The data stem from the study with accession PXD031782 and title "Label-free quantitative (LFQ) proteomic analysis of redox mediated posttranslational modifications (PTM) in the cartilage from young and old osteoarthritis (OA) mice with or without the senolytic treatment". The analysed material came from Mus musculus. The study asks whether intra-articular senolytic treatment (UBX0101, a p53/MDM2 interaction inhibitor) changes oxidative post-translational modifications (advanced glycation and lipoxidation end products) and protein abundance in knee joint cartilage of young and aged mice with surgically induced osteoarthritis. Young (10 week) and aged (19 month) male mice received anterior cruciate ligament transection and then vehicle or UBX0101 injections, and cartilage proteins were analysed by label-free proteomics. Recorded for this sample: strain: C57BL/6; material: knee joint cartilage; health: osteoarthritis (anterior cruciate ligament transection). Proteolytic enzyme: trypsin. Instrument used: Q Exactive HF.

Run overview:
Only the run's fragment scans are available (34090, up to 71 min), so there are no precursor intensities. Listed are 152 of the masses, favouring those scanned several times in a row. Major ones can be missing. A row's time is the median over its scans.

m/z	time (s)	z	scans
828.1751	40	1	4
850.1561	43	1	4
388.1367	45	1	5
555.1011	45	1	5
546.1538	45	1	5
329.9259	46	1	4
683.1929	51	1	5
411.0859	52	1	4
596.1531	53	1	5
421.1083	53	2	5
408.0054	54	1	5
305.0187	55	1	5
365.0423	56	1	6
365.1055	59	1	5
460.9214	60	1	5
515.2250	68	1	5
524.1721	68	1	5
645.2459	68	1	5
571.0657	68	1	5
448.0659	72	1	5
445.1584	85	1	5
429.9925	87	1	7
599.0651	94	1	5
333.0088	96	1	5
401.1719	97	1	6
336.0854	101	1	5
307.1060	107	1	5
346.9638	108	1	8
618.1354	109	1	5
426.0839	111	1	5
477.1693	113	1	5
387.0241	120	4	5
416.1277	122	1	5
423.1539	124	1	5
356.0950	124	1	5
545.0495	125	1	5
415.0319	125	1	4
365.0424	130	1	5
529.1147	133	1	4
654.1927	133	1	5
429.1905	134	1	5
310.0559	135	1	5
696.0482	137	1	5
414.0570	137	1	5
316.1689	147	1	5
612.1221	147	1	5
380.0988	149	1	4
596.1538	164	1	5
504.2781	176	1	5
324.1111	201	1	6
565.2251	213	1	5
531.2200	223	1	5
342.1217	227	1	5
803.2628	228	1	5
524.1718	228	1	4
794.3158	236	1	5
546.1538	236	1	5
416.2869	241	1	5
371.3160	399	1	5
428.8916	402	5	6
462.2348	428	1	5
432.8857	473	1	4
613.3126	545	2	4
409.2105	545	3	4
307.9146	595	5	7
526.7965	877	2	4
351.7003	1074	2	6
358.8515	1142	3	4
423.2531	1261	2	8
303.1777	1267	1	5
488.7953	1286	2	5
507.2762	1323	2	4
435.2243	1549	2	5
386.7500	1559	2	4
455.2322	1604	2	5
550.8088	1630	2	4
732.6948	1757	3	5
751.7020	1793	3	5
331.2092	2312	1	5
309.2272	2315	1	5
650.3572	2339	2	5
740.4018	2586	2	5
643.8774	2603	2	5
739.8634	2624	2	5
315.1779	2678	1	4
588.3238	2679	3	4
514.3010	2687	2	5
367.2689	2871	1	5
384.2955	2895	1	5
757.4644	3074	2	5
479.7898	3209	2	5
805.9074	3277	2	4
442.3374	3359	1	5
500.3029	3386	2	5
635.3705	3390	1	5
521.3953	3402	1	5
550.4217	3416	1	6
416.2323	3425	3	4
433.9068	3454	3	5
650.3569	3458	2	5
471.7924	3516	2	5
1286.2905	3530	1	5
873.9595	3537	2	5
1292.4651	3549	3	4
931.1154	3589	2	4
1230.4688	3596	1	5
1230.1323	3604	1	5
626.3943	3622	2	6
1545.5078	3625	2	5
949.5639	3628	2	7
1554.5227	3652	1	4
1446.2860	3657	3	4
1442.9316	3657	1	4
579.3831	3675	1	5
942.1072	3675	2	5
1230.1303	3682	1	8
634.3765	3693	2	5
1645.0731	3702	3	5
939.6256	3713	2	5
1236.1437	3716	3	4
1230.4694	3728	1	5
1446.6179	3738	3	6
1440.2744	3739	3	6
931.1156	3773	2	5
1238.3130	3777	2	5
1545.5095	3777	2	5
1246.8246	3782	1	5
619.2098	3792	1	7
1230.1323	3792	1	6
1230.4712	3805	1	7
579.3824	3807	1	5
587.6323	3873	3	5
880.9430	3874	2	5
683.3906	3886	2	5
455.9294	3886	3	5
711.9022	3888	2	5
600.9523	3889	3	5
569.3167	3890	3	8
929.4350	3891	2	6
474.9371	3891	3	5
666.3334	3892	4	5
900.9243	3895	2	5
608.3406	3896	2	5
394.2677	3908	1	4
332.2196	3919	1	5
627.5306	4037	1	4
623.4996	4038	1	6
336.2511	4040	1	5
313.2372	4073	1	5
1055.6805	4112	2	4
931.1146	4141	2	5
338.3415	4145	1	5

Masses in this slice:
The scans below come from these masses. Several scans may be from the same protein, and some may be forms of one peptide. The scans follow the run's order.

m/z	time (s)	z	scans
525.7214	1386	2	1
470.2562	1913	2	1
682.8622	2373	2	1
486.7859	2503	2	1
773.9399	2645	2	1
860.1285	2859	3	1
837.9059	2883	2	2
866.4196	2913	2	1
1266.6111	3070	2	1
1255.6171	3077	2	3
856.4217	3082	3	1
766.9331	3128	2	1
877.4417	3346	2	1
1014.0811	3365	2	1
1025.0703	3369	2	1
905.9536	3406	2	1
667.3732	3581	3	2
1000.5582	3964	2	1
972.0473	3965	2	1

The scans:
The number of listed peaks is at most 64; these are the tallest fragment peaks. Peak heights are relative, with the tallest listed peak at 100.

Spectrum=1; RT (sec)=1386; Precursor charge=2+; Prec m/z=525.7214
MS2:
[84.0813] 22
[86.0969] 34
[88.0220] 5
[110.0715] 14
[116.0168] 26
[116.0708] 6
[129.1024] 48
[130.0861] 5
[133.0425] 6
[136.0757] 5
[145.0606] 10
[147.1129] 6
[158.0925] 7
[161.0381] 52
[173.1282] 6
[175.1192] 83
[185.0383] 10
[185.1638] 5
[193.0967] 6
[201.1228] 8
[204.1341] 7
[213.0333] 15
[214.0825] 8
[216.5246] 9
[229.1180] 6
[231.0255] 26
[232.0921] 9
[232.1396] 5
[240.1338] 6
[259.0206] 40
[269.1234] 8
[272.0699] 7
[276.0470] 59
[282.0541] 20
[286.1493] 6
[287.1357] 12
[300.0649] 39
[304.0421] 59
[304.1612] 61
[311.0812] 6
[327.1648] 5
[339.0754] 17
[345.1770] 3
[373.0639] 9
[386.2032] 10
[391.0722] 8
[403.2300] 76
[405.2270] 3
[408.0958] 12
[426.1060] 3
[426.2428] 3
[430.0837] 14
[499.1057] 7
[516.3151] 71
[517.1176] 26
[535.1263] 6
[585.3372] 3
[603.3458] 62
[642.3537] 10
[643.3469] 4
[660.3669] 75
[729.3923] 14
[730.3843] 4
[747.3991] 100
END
Explained peaks: nothing assigned
Top candidate: no reliable match

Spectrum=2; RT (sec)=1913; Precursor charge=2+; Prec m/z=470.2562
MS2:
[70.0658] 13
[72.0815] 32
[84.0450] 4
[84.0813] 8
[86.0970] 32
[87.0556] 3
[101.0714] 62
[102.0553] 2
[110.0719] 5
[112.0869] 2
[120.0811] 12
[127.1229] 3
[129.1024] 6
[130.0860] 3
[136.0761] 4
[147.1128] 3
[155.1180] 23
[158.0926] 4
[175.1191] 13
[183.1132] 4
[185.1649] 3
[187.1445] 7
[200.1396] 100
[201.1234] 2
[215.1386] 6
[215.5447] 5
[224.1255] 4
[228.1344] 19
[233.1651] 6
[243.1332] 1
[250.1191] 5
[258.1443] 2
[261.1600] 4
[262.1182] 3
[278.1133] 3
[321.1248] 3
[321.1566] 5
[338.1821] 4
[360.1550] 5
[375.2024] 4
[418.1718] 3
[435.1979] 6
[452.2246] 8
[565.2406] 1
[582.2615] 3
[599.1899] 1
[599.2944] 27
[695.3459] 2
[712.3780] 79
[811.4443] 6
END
Explained peaks:
175.12  y1
338.18  y2
452.22  y3
712.38  y5
228.13  b2
375.20  b3
158.09  y1-NH3
321.16  y2-NH3
435.20  y3-NH3
695.35  y5-NH3
87.06  a1
200.14  a2
233.17  int(LF-CO)
250.12  int(NY-CO)
261.16  int(LF)
278.11  int(NY)
86.10  immonium L/I
112.09  immonium R-NH3
120.08  immonium F
136.08  immonium Y
Top candidate: NLFLNYR
Confidence: strong
Could also be: none

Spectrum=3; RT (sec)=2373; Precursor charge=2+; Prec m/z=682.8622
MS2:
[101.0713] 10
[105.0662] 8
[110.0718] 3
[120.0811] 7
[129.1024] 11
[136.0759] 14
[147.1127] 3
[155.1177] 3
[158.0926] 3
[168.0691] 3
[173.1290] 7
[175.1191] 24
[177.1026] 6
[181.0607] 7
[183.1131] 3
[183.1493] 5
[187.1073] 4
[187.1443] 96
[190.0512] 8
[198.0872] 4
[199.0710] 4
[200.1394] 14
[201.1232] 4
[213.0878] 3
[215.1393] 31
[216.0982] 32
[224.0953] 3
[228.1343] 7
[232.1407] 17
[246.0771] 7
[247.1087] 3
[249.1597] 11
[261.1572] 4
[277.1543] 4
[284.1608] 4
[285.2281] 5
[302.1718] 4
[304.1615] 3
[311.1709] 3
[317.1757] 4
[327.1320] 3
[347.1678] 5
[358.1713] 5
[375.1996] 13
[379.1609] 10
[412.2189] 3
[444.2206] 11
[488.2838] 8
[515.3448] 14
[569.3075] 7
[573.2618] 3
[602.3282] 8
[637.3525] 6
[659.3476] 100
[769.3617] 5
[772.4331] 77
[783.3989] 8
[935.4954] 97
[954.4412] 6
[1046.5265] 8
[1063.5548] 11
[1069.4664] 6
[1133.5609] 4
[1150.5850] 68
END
Explained peaks:
175.12  y1
304.16  y2
375.20  y3
488.28  y4
602.33  y5
659.35  y6
772.43  y7
935.50  y8
1063.55  y9
1150.59  y10
215.14  b2
302.17  b3
158.09  y1-NH3
358.17  y3-NH3
1046.53  y9-NH3
1133.56  y10-NH3
284.16  b3-H2O
412.22  b4-H2O
187.14  a2
173.13  int(LS-CO)
183.11  int(LS-H2O)
198.09  int(SQ-H2O)
200.14  int(NI-CO)
201.12  int(LS)
216.10  int(SQ)
228.13  int(NI)
249.16  int(YL-CO)
277.15  int(YL)
379.16  int(SQY)
101.07  immonium Q
136.08  immonium Y
Top candidate: TLSQYLGNIAER
Confidence: very strong
Could also be: none

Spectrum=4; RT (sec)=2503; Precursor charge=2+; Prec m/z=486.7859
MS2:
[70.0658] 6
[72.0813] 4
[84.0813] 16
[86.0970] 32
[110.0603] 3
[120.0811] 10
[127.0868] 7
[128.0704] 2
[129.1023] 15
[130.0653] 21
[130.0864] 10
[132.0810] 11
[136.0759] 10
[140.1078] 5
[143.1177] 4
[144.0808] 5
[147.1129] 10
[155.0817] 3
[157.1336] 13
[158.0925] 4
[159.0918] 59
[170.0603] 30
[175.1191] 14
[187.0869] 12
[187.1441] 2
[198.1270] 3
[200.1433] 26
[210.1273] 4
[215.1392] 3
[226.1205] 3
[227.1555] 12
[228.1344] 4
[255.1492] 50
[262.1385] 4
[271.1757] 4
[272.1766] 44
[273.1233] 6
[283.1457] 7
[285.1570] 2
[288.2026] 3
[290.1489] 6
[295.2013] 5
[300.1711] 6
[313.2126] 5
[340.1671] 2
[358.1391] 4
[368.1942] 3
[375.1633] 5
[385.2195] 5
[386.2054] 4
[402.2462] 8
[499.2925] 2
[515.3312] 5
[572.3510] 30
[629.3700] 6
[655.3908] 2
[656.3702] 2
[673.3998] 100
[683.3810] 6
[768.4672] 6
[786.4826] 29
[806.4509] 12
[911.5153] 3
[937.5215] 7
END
Explained peaks:
175.12  y1
288.20  y2
402.25  y3
515.33  y4
572.35  y5
673.40  y6
786.48  y7
300.17  b2
158.09  y1-NH3
271.18  y2-NH3
385.22  y3-NH3
655.39  y6-H2O
656.37  y6-NH3
768.47  y7-H2O
272.18  a2
187.14  int(LT-CO)
215.14  int(LT)
228.13  int(LN)
285.16  int(GLN)
386.21  int(TGLN)
86.10  immonium L/I
159.09  immonium W
Top candidate: WLTGLNLR
Confidence: very strong
Could also be: none

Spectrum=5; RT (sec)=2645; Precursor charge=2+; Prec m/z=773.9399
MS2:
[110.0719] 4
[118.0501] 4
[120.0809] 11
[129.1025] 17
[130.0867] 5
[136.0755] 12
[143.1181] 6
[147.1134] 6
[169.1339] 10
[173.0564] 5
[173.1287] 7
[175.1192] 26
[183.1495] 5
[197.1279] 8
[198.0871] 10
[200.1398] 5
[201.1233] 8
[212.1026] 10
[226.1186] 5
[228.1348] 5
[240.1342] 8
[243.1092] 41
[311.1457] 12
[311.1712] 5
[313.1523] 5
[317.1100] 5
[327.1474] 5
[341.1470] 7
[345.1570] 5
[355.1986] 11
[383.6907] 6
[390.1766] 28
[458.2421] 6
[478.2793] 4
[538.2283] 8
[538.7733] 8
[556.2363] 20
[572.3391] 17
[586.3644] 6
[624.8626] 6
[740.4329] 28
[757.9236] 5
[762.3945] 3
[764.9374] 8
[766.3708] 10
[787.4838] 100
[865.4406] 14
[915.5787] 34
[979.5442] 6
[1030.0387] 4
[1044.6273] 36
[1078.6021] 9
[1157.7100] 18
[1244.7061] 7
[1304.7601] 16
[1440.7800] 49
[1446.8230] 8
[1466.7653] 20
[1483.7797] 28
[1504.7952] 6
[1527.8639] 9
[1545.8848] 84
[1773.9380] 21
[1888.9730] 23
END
Explained peaks:
175.12  y1
478.28  y4
787.48  y7
915.58  y8
1044.63  y9
1157.71  y10
1304.76  y11
243.11  b2
390.18  b3
764.94  precursor-H2O++
355.20  int(EKP)
120.08  immonium F
Top candidate: [+57.0215]-ANFLEKPVLGFVR
Confidence: weak
Could also be: none

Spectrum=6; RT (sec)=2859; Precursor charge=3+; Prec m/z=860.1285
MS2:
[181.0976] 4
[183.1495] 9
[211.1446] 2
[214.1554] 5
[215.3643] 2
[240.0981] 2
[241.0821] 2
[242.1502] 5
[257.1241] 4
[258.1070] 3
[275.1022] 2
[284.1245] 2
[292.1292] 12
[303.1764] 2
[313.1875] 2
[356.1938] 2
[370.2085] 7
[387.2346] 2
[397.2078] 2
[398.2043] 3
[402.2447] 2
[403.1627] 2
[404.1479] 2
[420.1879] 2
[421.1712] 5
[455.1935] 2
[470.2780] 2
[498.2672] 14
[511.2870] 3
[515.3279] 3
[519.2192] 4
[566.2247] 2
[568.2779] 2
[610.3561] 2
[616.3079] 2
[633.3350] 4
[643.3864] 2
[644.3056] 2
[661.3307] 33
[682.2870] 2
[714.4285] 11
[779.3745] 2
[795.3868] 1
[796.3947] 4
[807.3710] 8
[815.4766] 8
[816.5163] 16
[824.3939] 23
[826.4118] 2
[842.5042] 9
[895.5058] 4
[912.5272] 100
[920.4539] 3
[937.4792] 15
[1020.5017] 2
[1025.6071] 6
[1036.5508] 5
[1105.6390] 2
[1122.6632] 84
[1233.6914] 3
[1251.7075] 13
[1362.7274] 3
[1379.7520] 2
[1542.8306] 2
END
Explained peaks:
303.18  y2
402.24  y3
515.33  y4
643.39  y5
714.43  y6
815.48  y7
912.53  y8
1025.61  y9
1122.66  y10
1251.71  y11
1379.75  y12
1542.83  y13
242.15  b2
370.21  b3
498.27  b4
661.33  b5
824.39  b6
937.48  b7
1036.55  b8
895.51  y8-NH3
1105.64  y10-NH3
1233.69  y11-H2O
1362.73  y12-NH3
644.31  b5-NH3
807.37  b6-NH3
920.45  b7-NH3
214.16  a2
633.34  a5
796.39  a6
183.15  int(PI-CO)
211.14  int(PI)
240.10  int(QE-H2O)
257.12  int(QQ)
258.11  int(QE)
292.13  int(QY)
313.19  int(AQL)
398.20  int(PTAQ)
403.16  int(YQE-H2O)
420.19  int(QQY)
421.17  int(YQE)
455.19  int(QYY)
511.29  int(PTAQL)
568.28  int(QYYL)
610.36  int(PTAQLV)
Top candidate: [+57.0215]-LAQQYYLVYQEPIPTAQLVQR
Confidence: moderate
Could also be: none

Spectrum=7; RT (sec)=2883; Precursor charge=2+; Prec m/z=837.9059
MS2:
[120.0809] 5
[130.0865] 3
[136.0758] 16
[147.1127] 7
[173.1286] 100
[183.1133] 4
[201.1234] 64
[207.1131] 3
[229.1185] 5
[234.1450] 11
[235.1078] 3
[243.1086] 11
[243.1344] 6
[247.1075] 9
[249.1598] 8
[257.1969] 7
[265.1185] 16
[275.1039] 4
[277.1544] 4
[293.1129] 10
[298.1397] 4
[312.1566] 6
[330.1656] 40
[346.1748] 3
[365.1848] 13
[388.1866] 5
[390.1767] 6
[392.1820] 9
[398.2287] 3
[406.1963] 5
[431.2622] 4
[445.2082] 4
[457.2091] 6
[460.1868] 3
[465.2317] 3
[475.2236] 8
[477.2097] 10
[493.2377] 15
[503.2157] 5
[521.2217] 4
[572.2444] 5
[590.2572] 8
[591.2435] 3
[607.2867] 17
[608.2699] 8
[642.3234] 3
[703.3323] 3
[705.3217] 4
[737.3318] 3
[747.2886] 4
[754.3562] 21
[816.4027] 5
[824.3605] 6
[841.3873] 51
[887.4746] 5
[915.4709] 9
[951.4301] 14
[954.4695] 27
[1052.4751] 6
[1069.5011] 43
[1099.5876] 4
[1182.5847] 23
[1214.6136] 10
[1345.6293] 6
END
Explained peaks:
147.11  y1
234.15  y2
365.18  y3
607.29  y5
754.36  y6
841.39  y7
954.47  y8
1069.50  y9
201.12  b2
330.17  b3
130.09  y1-NH3
590.26  y5-NH3
737.33  y6-NH3
824.36  y7-NH3
1052.48  y9-NH3
183.11  b2-H2O
312.16  b3-H2O
475.22  b4-H2O
703.33  b6-H2O
173.13  a2
207.11  int(SF-CO)
229.12  int(LD)
235.11  int(SF)
243.11  int(NQ)
243.13  int(LE)
249.16  int(YL-CO)
265.12  int(EY-CO)
275.10  int(EY-H2O)
277.15  int(YL)
293.11  int(EY)
388.19  int(LEY-H2O)
390.18  int(FNQ)
392.18  int(YLD)
406.20  int(LEY)
477.21  int(SFNQ)
521.22  int(EYLD)
120.08  immonium F
136.08  immonium Y
Top candidate: SLEYLDLSFNQMSK
Confidence: very strong
Could also be: none

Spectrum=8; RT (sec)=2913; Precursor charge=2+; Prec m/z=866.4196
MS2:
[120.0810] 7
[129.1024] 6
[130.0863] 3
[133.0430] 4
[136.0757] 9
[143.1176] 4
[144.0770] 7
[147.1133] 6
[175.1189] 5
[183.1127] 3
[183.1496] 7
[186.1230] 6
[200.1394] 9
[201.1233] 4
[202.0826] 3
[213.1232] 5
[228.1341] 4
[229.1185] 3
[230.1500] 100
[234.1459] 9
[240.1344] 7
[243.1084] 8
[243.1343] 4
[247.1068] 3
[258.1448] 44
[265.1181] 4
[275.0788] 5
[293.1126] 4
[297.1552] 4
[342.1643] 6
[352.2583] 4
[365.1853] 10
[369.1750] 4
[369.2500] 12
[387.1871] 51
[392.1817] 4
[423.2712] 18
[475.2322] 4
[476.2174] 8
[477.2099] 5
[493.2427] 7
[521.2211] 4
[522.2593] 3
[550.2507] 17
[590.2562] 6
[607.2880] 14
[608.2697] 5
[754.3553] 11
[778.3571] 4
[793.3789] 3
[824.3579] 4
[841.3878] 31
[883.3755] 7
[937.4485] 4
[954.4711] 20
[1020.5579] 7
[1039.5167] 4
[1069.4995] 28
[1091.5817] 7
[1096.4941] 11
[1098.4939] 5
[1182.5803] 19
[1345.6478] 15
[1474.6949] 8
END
Against scan 7, this peptide measures about 57.03 Da heavier. Shared peaks include that scan's y1, y2, y3, y5, y6, y7, y8 and y9. Shifted by that mass: that scan's b2 to 258.14, b3 to 387.19.
Explained peaks:
147.11  y1
234.15  y2
365.19  y3
493.24  y4
607.29  y5
754.36  y6
841.39  y7
954.47  y8
1069.50  y9
1182.58  y10
1345.65  y11
1474.69  y12
258.14  b2
387.19  b3
550.25  b4
778.36  b6
129.10  y1-H2O
130.09  y1-NH3
475.23  y4-H2O
476.22  y4-NH3
590.26  y5-NH3
824.36  y7-NH3
937.45  y8-NH3
240.13  b2-H2O
369.18  b3-H2O
230.15  a2
522.26  a4
183.11  int(LS-H2O)
201.12  int(LS)
229.12  int(LD)
243.11  int(NQ)
243.13  int(LE)
265.12  int(EY-CO)
293.11  int(EY)
392.18  int(YLD)
477.21  int(SFNQ)
521.22  int(EYLD)
120.08  immonium F
136.08  immonium Y
Top candidate: [+57.0215]-SLEYLDLSFNQMSK
Confidence: moderate
Could also be: none

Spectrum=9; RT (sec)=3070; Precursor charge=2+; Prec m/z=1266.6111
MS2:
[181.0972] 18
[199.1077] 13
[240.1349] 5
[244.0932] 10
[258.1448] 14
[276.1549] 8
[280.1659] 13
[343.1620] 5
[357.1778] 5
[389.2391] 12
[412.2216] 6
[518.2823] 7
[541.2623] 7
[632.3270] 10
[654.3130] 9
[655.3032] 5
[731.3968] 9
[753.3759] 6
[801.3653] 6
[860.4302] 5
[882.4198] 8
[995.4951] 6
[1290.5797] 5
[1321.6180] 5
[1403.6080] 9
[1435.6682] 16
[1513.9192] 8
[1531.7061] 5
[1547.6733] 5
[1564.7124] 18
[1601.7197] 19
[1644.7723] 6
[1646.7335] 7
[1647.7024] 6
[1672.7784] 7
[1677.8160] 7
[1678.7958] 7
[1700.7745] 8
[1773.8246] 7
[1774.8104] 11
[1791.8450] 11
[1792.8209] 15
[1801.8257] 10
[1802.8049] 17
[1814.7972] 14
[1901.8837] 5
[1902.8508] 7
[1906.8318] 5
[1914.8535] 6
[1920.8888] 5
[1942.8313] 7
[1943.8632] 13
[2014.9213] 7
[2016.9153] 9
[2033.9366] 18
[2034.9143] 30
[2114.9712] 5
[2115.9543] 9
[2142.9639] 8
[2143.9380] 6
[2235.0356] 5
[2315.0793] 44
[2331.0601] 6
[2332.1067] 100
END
Explained peaks: nothing assigned
Top candidate: no confident match

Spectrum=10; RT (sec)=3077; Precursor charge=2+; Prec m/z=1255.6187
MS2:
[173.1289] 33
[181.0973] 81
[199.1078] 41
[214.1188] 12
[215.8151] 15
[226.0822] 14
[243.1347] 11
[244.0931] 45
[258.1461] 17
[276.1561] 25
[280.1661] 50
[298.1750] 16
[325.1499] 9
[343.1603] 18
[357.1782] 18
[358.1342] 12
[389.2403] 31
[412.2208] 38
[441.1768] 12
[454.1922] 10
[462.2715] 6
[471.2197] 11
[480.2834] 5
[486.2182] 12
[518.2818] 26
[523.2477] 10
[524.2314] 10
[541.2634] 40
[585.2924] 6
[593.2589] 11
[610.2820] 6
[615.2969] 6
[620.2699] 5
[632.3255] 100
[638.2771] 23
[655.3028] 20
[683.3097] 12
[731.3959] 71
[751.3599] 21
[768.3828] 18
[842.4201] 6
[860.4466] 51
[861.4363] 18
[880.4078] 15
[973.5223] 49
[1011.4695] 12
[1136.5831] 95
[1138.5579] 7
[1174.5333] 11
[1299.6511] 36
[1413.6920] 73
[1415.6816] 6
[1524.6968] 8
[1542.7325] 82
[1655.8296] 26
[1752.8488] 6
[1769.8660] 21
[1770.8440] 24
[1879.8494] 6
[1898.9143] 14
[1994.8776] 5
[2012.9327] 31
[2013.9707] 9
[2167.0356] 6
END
Explained peaks:
276.16  y2
389.24  y3
518.28  y4
632.33  y5
731.40  y6
860.45  y7
973.52  y8
1136.58  y9
1299.65  y10
1413.69  y11
1542.73  y12
1655.83  y13
1769.87  y14
1898.91  y15
2012.93  y16
298.18  b3
258.15  y2-H2O
615.30  y5-NH3
842.42  y7-H2O
1752.85  y14-NH3
280.17  b3-H2O
480.28  b5-H2O
173.13  a2
181.10  int(PT-H2O)
199.11  int(PT)
214.12  int(VN)
226.08  int(NE-H2O)
243.13  int(LE)
244.09  int(NE)
325.15  int(VNE-H2O)
343.16  int(VNE)
357.18  int(ENL)
358.13  int(NEN)
412.22  int(PTVN)
441.18  int(NYY)
471.22  int(NENL)
486.22  int(ENLE)
541.26  int(PTVNE)
655.30  int(PTVNEN)
Top candidate: SIPTVNENLENYYLEVNELEK
Confidence: very strong
Could also be: none

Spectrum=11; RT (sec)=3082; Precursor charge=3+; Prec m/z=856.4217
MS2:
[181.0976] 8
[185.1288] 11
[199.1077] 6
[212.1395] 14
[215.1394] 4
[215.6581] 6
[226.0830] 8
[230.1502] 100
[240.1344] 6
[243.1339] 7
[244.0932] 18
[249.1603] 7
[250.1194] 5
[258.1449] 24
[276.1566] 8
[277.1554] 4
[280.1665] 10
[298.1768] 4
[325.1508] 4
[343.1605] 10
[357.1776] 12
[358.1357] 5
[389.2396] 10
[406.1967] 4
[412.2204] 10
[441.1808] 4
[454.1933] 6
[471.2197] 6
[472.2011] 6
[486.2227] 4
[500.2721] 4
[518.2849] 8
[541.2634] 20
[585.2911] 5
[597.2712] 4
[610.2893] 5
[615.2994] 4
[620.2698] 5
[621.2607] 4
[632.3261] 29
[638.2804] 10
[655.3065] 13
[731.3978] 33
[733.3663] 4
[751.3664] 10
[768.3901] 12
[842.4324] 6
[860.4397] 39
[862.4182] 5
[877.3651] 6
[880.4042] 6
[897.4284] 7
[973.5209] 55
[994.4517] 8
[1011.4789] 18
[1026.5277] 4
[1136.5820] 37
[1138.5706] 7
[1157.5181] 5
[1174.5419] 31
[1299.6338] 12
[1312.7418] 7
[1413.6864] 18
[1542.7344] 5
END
Relative to scan 10, this peptide measures about 57.02 Da heavier. Shared peaks include scan 10's y5, y6, y7, y8, y9, y10, y11 and y12.
Explained peaks:
276.16  y2
389.24  y3
518.28  y4
632.33  y5
731.40  y6
860.44  y7
973.52  y8
1136.58  y9
1299.63  y10
1413.69  y11
1542.73  y12
258.14  b2
500.27  y4-H2O
615.30  y5-NH3
842.43  y7-H2O
240.13  b2-H2O
230.15  a2
181.10  int(PT-H2O)
199.11  int(PT)
215.14  int(LE-CO)
226.08  int(NE-H2O)
243.13  int(LE)
244.09  int(NE)
249.16  int(YL-CO)
277.16  int(YL)
280.17  int(PTV-H2O)
298.18  int(PTV)
325.15  int(VNE-H2O)
343.16  int(VNE)
357.18  int(ENL)
358.14  int(NEN)
406.20  int(YLE)
412.22  int(PTVN)
441.18  int(NYY)
471.22  int(NENL)
472.20  int(EVNE)
486.22  int(ENLE)
541.26  int(PTVNE)
655.31  int(PTVNEN)
Top candidate: [+57.0215]-SIPTVNENLENYYLEVNELEK
Confidence: weak
Could also be: none

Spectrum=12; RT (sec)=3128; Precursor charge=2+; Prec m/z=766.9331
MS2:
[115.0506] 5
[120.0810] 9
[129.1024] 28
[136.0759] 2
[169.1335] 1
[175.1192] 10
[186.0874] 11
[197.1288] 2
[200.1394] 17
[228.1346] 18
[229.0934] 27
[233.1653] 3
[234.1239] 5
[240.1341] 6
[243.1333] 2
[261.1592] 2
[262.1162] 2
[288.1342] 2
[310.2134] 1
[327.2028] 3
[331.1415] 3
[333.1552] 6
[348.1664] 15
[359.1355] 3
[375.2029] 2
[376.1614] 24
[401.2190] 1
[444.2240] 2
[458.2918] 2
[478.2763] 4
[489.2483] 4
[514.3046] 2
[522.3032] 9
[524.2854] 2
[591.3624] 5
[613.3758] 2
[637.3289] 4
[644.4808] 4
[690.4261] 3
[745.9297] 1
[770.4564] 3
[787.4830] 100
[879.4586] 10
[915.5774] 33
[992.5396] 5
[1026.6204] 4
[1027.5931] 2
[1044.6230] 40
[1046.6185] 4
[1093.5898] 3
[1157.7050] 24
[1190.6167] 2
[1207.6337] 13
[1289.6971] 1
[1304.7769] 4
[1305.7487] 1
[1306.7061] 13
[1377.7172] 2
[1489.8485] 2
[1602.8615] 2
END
Explained peaks:
175.12  y1
478.28  y4
591.36  y5
690.43  y6
787.48  y7
915.58  y8
458.29  y8++
1044.62  y9
1157.71  y10
1304.78  y11
115.05  b1
229.09  b2
376.16  b3
489.25  b4
770.46  y7-NH3
1026.62  y9-H2O
1027.59  y9-NH3
514.30  y9-NH3++
359.14  b3-NH3
348.17  a3
169.13  int(PV-CO)
197.13  int(PV)
233.17  int(FL-CO)
243.13  int(LE)
261.16  int(FL)
310.21  int(PVL)
375.20  int(NFL)
613.38  int(PVLGFV)
120.08  immonium F
Top candidate: [+43.0058]-ANFLEKPVLGFVR
Confidence: strong
Could also be: none

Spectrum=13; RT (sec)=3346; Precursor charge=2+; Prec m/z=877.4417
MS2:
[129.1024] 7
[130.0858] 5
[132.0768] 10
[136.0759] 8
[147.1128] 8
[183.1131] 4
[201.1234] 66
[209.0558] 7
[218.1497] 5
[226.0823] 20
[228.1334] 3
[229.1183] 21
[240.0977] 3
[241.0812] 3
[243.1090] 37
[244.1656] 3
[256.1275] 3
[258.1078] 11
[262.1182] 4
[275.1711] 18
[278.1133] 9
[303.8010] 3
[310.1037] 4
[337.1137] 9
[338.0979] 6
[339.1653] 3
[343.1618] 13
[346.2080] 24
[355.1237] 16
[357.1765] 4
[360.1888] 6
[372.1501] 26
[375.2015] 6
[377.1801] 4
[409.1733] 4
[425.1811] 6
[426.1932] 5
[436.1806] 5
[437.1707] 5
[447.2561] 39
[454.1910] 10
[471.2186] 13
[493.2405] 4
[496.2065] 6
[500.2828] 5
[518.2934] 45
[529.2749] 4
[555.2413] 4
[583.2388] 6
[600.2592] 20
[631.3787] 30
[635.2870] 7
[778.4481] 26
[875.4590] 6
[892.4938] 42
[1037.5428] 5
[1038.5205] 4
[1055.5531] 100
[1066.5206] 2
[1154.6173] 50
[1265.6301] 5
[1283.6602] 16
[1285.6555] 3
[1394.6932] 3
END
Explained peaks:
147.11  y1
218.15  y2
275.17  y3
346.21  y4
447.26  y5
518.29  y6
631.38  y7
778.45  y8
892.49  y9
1055.55  y10
1154.62  y11
1283.66  y12
229.12  b2
343.16  b3
471.22  b4
600.26  b5
129.10  y1-H2O
130.09  y1-NH3
500.28  y6-H2O
875.46  y9-NH3
1037.54  y10-H2O
1038.52  y10-NH3
1394.69  y13-NH3
454.19  b4-NH3
583.24  b5-NH3
201.12  a2
228.13  int(IN)
240.10  int(QE-H2O)
243.11  int(NQ)
258.11  int(QE)
262.12  int(NF)
278.11  int(YN)
339.17  int(QEV-H2O)
357.18  int(QEV)
372.15  int(NQE)
375.20  int(NFL)
377.18  int(VYN)
425.18  int(YNF)
136.08  immonium Y
Top candidate: DINQEVYNFLATAGAK
Confidence: very strong
Could also be: none

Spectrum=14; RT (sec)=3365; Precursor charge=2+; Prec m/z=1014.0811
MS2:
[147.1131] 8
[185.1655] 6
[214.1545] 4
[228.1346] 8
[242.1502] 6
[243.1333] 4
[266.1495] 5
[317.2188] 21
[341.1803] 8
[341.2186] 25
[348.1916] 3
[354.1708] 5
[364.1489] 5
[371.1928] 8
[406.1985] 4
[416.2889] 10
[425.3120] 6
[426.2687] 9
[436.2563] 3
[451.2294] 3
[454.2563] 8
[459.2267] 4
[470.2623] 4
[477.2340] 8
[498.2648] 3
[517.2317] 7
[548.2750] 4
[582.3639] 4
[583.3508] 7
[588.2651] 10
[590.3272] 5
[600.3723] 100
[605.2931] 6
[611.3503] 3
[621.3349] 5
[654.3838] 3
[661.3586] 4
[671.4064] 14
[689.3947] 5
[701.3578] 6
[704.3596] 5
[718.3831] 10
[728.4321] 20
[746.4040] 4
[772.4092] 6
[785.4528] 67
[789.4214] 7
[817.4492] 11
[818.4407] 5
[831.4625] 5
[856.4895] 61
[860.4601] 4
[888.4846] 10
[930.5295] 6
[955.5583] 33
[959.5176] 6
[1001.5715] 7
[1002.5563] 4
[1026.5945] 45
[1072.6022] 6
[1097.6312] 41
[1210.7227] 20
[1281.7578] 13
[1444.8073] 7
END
Explained peaks:
147.11  y1
317.22  y3
416.29  y4
600.37  y6
671.41  y7
728.43  y8
785.45  y9
856.49  y10
955.56  y11
1026.59  y12
1097.63  y13
1210.72  y14
1281.76  y15
1444.81  y16
341.22  b3
583.35  b5
746.40  b6
817.45  b7
930.53  b8
1001.57  b9
1072.60  b10
582.36  y6-H2O
654.38  y7-NH3
185.17  a2
214.15  int(QI-CO)
228.13  int(VQ)
242.15  int(QI)
243.13  int(IE)
341.18  int(PSVG)
348.19  int(YAL)
364.15  int(EYA)
371.19  int(QIE)
406.20  int(IEY)
470.26  int(VQIE)
477.23  int(IEYA)
Top candidate: LVQIEYALAAVAGGAPSVGIK
Confidence: very strong
Could also be: none

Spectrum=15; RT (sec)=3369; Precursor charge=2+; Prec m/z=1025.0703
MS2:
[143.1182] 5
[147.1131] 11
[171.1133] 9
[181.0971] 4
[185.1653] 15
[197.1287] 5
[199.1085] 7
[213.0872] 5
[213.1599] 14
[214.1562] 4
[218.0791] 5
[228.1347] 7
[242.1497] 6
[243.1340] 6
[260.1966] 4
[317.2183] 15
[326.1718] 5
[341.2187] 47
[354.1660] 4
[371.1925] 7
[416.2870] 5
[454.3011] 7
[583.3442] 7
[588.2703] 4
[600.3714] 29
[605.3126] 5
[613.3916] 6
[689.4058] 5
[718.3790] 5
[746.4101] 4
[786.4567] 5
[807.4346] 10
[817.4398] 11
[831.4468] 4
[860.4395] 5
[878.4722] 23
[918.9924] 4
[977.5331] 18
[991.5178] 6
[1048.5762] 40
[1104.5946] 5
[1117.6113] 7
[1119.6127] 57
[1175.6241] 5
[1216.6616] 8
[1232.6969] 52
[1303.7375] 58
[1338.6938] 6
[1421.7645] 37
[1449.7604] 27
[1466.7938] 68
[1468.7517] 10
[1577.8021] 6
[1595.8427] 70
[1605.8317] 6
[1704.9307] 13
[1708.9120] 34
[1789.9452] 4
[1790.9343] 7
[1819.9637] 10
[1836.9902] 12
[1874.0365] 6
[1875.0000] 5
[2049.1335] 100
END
Explained peaks: nothing assigned
Top candidate: no reliable match

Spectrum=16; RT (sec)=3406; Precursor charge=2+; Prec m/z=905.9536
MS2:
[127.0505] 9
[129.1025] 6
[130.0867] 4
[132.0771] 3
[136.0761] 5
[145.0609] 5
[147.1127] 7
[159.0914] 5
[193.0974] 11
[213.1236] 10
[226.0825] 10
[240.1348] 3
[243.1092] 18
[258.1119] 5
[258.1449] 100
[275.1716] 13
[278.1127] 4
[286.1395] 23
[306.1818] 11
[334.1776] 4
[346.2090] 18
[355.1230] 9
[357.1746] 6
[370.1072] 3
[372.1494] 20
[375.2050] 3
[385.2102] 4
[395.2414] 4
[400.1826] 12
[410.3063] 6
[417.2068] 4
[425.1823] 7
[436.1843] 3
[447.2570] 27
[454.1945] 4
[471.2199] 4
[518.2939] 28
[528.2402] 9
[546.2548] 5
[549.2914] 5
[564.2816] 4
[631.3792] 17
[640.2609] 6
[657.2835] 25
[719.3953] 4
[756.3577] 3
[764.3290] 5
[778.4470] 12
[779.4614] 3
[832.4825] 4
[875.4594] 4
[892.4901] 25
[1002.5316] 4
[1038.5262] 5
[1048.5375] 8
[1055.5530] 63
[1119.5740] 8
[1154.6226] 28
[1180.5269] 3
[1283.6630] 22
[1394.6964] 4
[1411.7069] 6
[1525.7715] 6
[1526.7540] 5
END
Compared with scan 13, this peptide measures about 57.02 Da heavier. The peaks in common include that scan's y5, y6, y7, y8, y9, y10, y11 and y12. Moved by the same mass: that scan's b2 to 286.14, b3 to 400.18, b4 to 528.24, b5 to 657.28.
Explained peaks:
147.11  y1
275.17  y3
346.21  y4
447.26  y5
518.29  y6
631.38  y7
778.45  y8
892.49  y9
1055.55  y10
1154.62  y11
1283.66  y12
1525.77  y14
286.14  b2
400.18  b3
528.24  b4
657.28  b5
756.36  b6
1180.53  b9
129.10  y1-H2O
130.09  y1-NH3
875.46  y9-NH3
1038.53  y10-NH3
1394.70  y13-NH3
640.26  b5-NH3
145.06  a1
258.14  a2
243.11  int(NQ)
278.11  int(YN)
357.17  int(QEV)
372.15  int(NQE)
375.21  int(NFL)
425.18  int(YNF)
471.22  int(NQEV)
136.08  immonium Y
Top candidate: [+57.0215]-DINQEVYNFLATAGAK
Confidence: moderate
Could also be: none

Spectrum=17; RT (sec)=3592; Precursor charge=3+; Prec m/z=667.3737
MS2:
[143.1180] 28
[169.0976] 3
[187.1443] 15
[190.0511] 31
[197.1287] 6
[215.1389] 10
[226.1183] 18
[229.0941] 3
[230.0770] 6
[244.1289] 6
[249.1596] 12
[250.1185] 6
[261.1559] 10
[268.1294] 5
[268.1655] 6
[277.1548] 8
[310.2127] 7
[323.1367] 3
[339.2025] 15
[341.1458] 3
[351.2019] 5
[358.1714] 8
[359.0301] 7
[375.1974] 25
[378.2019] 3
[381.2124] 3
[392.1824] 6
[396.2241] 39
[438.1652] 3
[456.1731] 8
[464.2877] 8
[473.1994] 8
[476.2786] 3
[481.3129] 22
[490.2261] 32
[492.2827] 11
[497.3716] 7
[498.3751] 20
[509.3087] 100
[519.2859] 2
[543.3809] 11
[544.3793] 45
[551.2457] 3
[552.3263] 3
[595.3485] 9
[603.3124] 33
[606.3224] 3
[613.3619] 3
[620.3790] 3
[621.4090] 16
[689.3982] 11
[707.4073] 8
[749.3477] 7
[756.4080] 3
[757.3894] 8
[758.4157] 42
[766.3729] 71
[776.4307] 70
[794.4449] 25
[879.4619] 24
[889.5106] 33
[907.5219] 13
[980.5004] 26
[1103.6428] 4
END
Explained peaks:
261.16  y2
375.20  y3
490.23  y4
603.31  y5
766.37  y6
879.46  y7
980.50  y8
268.17  b2
339.20  b3
396.22  b4
509.31  b5
707.41  b7
794.44  b8
907.52  b9
244.13  y2-NH3
358.17  y3-NH3
473.20  y4-NH3
749.35  y6-NH3
689.40  b7-H2O
776.43  b8-H2O
889.51  b9-H2O
1103.64  b11-H2O
143.12  a1
481.31  a5
169.10  int(PA)
187.14  int(LT-CO)
197.13  int(LT-H2O)
215.14  int(LT)
226.12  int(PAG)
229.09  int(NN)
230.08  int(DN)
249.16  int(LY-CO)
277.15  int(LY)
378.20  int(TLY)
392.18  int(YLD)
Top candidate: [+57.0215]-LPAGLPTSLLTLYLDNNK
Confidence: moderate
Could also be: none

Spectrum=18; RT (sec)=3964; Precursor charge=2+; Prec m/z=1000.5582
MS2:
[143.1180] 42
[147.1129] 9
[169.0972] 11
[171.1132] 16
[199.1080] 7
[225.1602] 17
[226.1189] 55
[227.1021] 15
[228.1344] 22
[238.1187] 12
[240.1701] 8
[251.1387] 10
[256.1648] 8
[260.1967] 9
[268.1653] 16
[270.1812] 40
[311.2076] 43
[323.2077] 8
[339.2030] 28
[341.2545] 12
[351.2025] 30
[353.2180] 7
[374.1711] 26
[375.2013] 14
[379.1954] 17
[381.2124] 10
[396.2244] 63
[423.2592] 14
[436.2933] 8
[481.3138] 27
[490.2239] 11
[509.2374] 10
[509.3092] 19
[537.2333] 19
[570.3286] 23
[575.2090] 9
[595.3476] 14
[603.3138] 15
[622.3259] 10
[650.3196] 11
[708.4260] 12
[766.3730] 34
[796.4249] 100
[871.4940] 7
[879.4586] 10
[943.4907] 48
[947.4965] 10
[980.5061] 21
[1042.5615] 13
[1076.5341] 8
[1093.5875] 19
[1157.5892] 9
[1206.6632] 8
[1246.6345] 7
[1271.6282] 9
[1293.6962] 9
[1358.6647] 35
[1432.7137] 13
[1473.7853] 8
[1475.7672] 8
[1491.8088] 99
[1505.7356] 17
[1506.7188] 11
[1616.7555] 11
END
Explained peaks:
147.11  y1
375.20  y3
490.22  y4
603.31  y5
766.37  y6
879.46  y7
980.51  y8
1093.59  y9
1206.66  y10
1293.70  y11
1491.81  y13
171.11  b1
268.17  b2
339.20  b3
396.22  b4
509.31  b5
1473.79  y13-H2O
143.12  a1
240.17  a2
311.21  a3
481.31  a5
226.12  int(PAG)
Top candidate: [+57.0215]-LPAGLPTSLLTLYLDNNK
Confidence: strong
Could also be: none

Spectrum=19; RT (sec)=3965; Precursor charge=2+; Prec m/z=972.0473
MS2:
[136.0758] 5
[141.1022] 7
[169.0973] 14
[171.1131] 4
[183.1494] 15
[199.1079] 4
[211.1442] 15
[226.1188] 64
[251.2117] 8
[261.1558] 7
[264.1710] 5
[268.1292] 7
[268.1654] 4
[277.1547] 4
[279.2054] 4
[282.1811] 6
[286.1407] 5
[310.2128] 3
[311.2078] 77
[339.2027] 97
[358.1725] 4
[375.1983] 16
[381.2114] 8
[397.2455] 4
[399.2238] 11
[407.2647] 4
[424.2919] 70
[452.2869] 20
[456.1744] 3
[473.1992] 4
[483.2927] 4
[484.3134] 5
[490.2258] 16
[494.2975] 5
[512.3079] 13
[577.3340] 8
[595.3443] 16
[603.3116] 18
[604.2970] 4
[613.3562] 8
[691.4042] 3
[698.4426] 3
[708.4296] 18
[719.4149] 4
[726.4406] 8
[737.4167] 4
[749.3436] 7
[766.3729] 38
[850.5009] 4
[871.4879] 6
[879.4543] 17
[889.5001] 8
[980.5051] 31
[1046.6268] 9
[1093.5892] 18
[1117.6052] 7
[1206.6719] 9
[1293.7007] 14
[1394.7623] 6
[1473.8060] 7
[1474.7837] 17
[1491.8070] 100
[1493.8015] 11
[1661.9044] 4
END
Relative to scan 18, this peptide measures about 57.02 Da lighter. The peaks in common include that scan's y5, y6, y7, y8, y9, y10, y11 and y13. Shifted by that mass: that scan's b2 to 211.14, b3 to 282.18, b4 to 339.20, b5 to 452.29.
Explained peaks:
261.16  y2
375.20  y3
490.23  y4
603.31  y5
766.37  y6
879.45  y7
980.51  y8
1093.59  y9
1206.67  y10
1293.70  y11
1394.76  y12
1491.81  y13
1661.90  y15
211.14  b2
282.18  b3
339.20  b4
452.29  b5
737.42  b8
850.50  b9
358.17  y3-NH3
473.20  y4-NH3
749.34  y6-NH3
1473.81  y13-H2O
1474.78  y13-NH3
264.17  b3-H2O
719.41  b8-H2O
1046.63  b11-H2O
183.15  a2
311.21  a4
424.29  a5
141.10  int(PA-CO)
169.10  int(PA)
171.11  int(GL)
199.11  int(PT)
226.12  int(PAG)
268.13  int(PTS-H2O)
268.17  int(GLP)
277.15  int(LY)
286.14  int(PTS)
399.22  int(LPTS)
512.31  int(PTSLL)
613.36  int(PTSLLT)
136.08  immonium Y
Top candidate: LPAGLPTSLLTLYLDNNK
Confidence: very strong
Could also be: none

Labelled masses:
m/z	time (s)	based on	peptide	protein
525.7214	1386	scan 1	unknown	-
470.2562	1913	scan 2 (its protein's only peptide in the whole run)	NLFLNYR	Lrrc28 (rests on one peptide)
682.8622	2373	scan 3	TLSQYLGNIAER	Col6a5
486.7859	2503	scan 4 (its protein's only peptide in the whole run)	WLTGLNLR	Chadl (rests on one peptide)
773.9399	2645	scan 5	[+57.0215]-ANFLEKPVLGFVR (uncertain)	Slc4a1, if the peptide is right
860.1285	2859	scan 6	[+57.0215]-LAQQYYLVYQEPIPTAQLVQR (uncertain)	Psma2, if the peptide is right
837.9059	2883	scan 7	SLEYLDLSFNQMSK	Lum
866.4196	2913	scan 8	[+57.0215]-SLEYLDLSFNQMSK (uncertain)	Lum, if the peptide is right
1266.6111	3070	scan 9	unknown	-
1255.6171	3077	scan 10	SIPTVNENLENYYLEVNELEK	Lum
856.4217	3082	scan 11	[+57.0215]-SIPTVNENLENYYLEVNELEK (uncertain)	Lum, if the peptide is right
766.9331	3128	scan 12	[+43.0058]-ANFLEKPVLGFVR	Slc4a1
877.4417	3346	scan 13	DINQEVYNFLATAGAK	Aco2
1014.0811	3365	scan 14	LVQIEYALAAVAGGAPSVGIK	Psma2
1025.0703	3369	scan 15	unknown	-
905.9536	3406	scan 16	[+57.0215]-DINQEVYNFLATAGAK (uncertain)	Aco2, if the peptide is right
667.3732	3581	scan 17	[+57.0215]-LPAGLPTSLLTLYLDNNK (uncertain)	Lum, if the peptide is right
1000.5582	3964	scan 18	[+57.0215]-LPAGLPTSLLTLYLDNNK	Lum
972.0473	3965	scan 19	LPAGLPTSLLTLYLDNNK	Lum

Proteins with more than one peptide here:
- Scans 7, 10, 18 and 19: 3 peptides of Lumican (Lum, P51885). These scans cover residues 185-216 and 268-288 of its 338 residues. Scans 8, 11 and 17 may belong here too.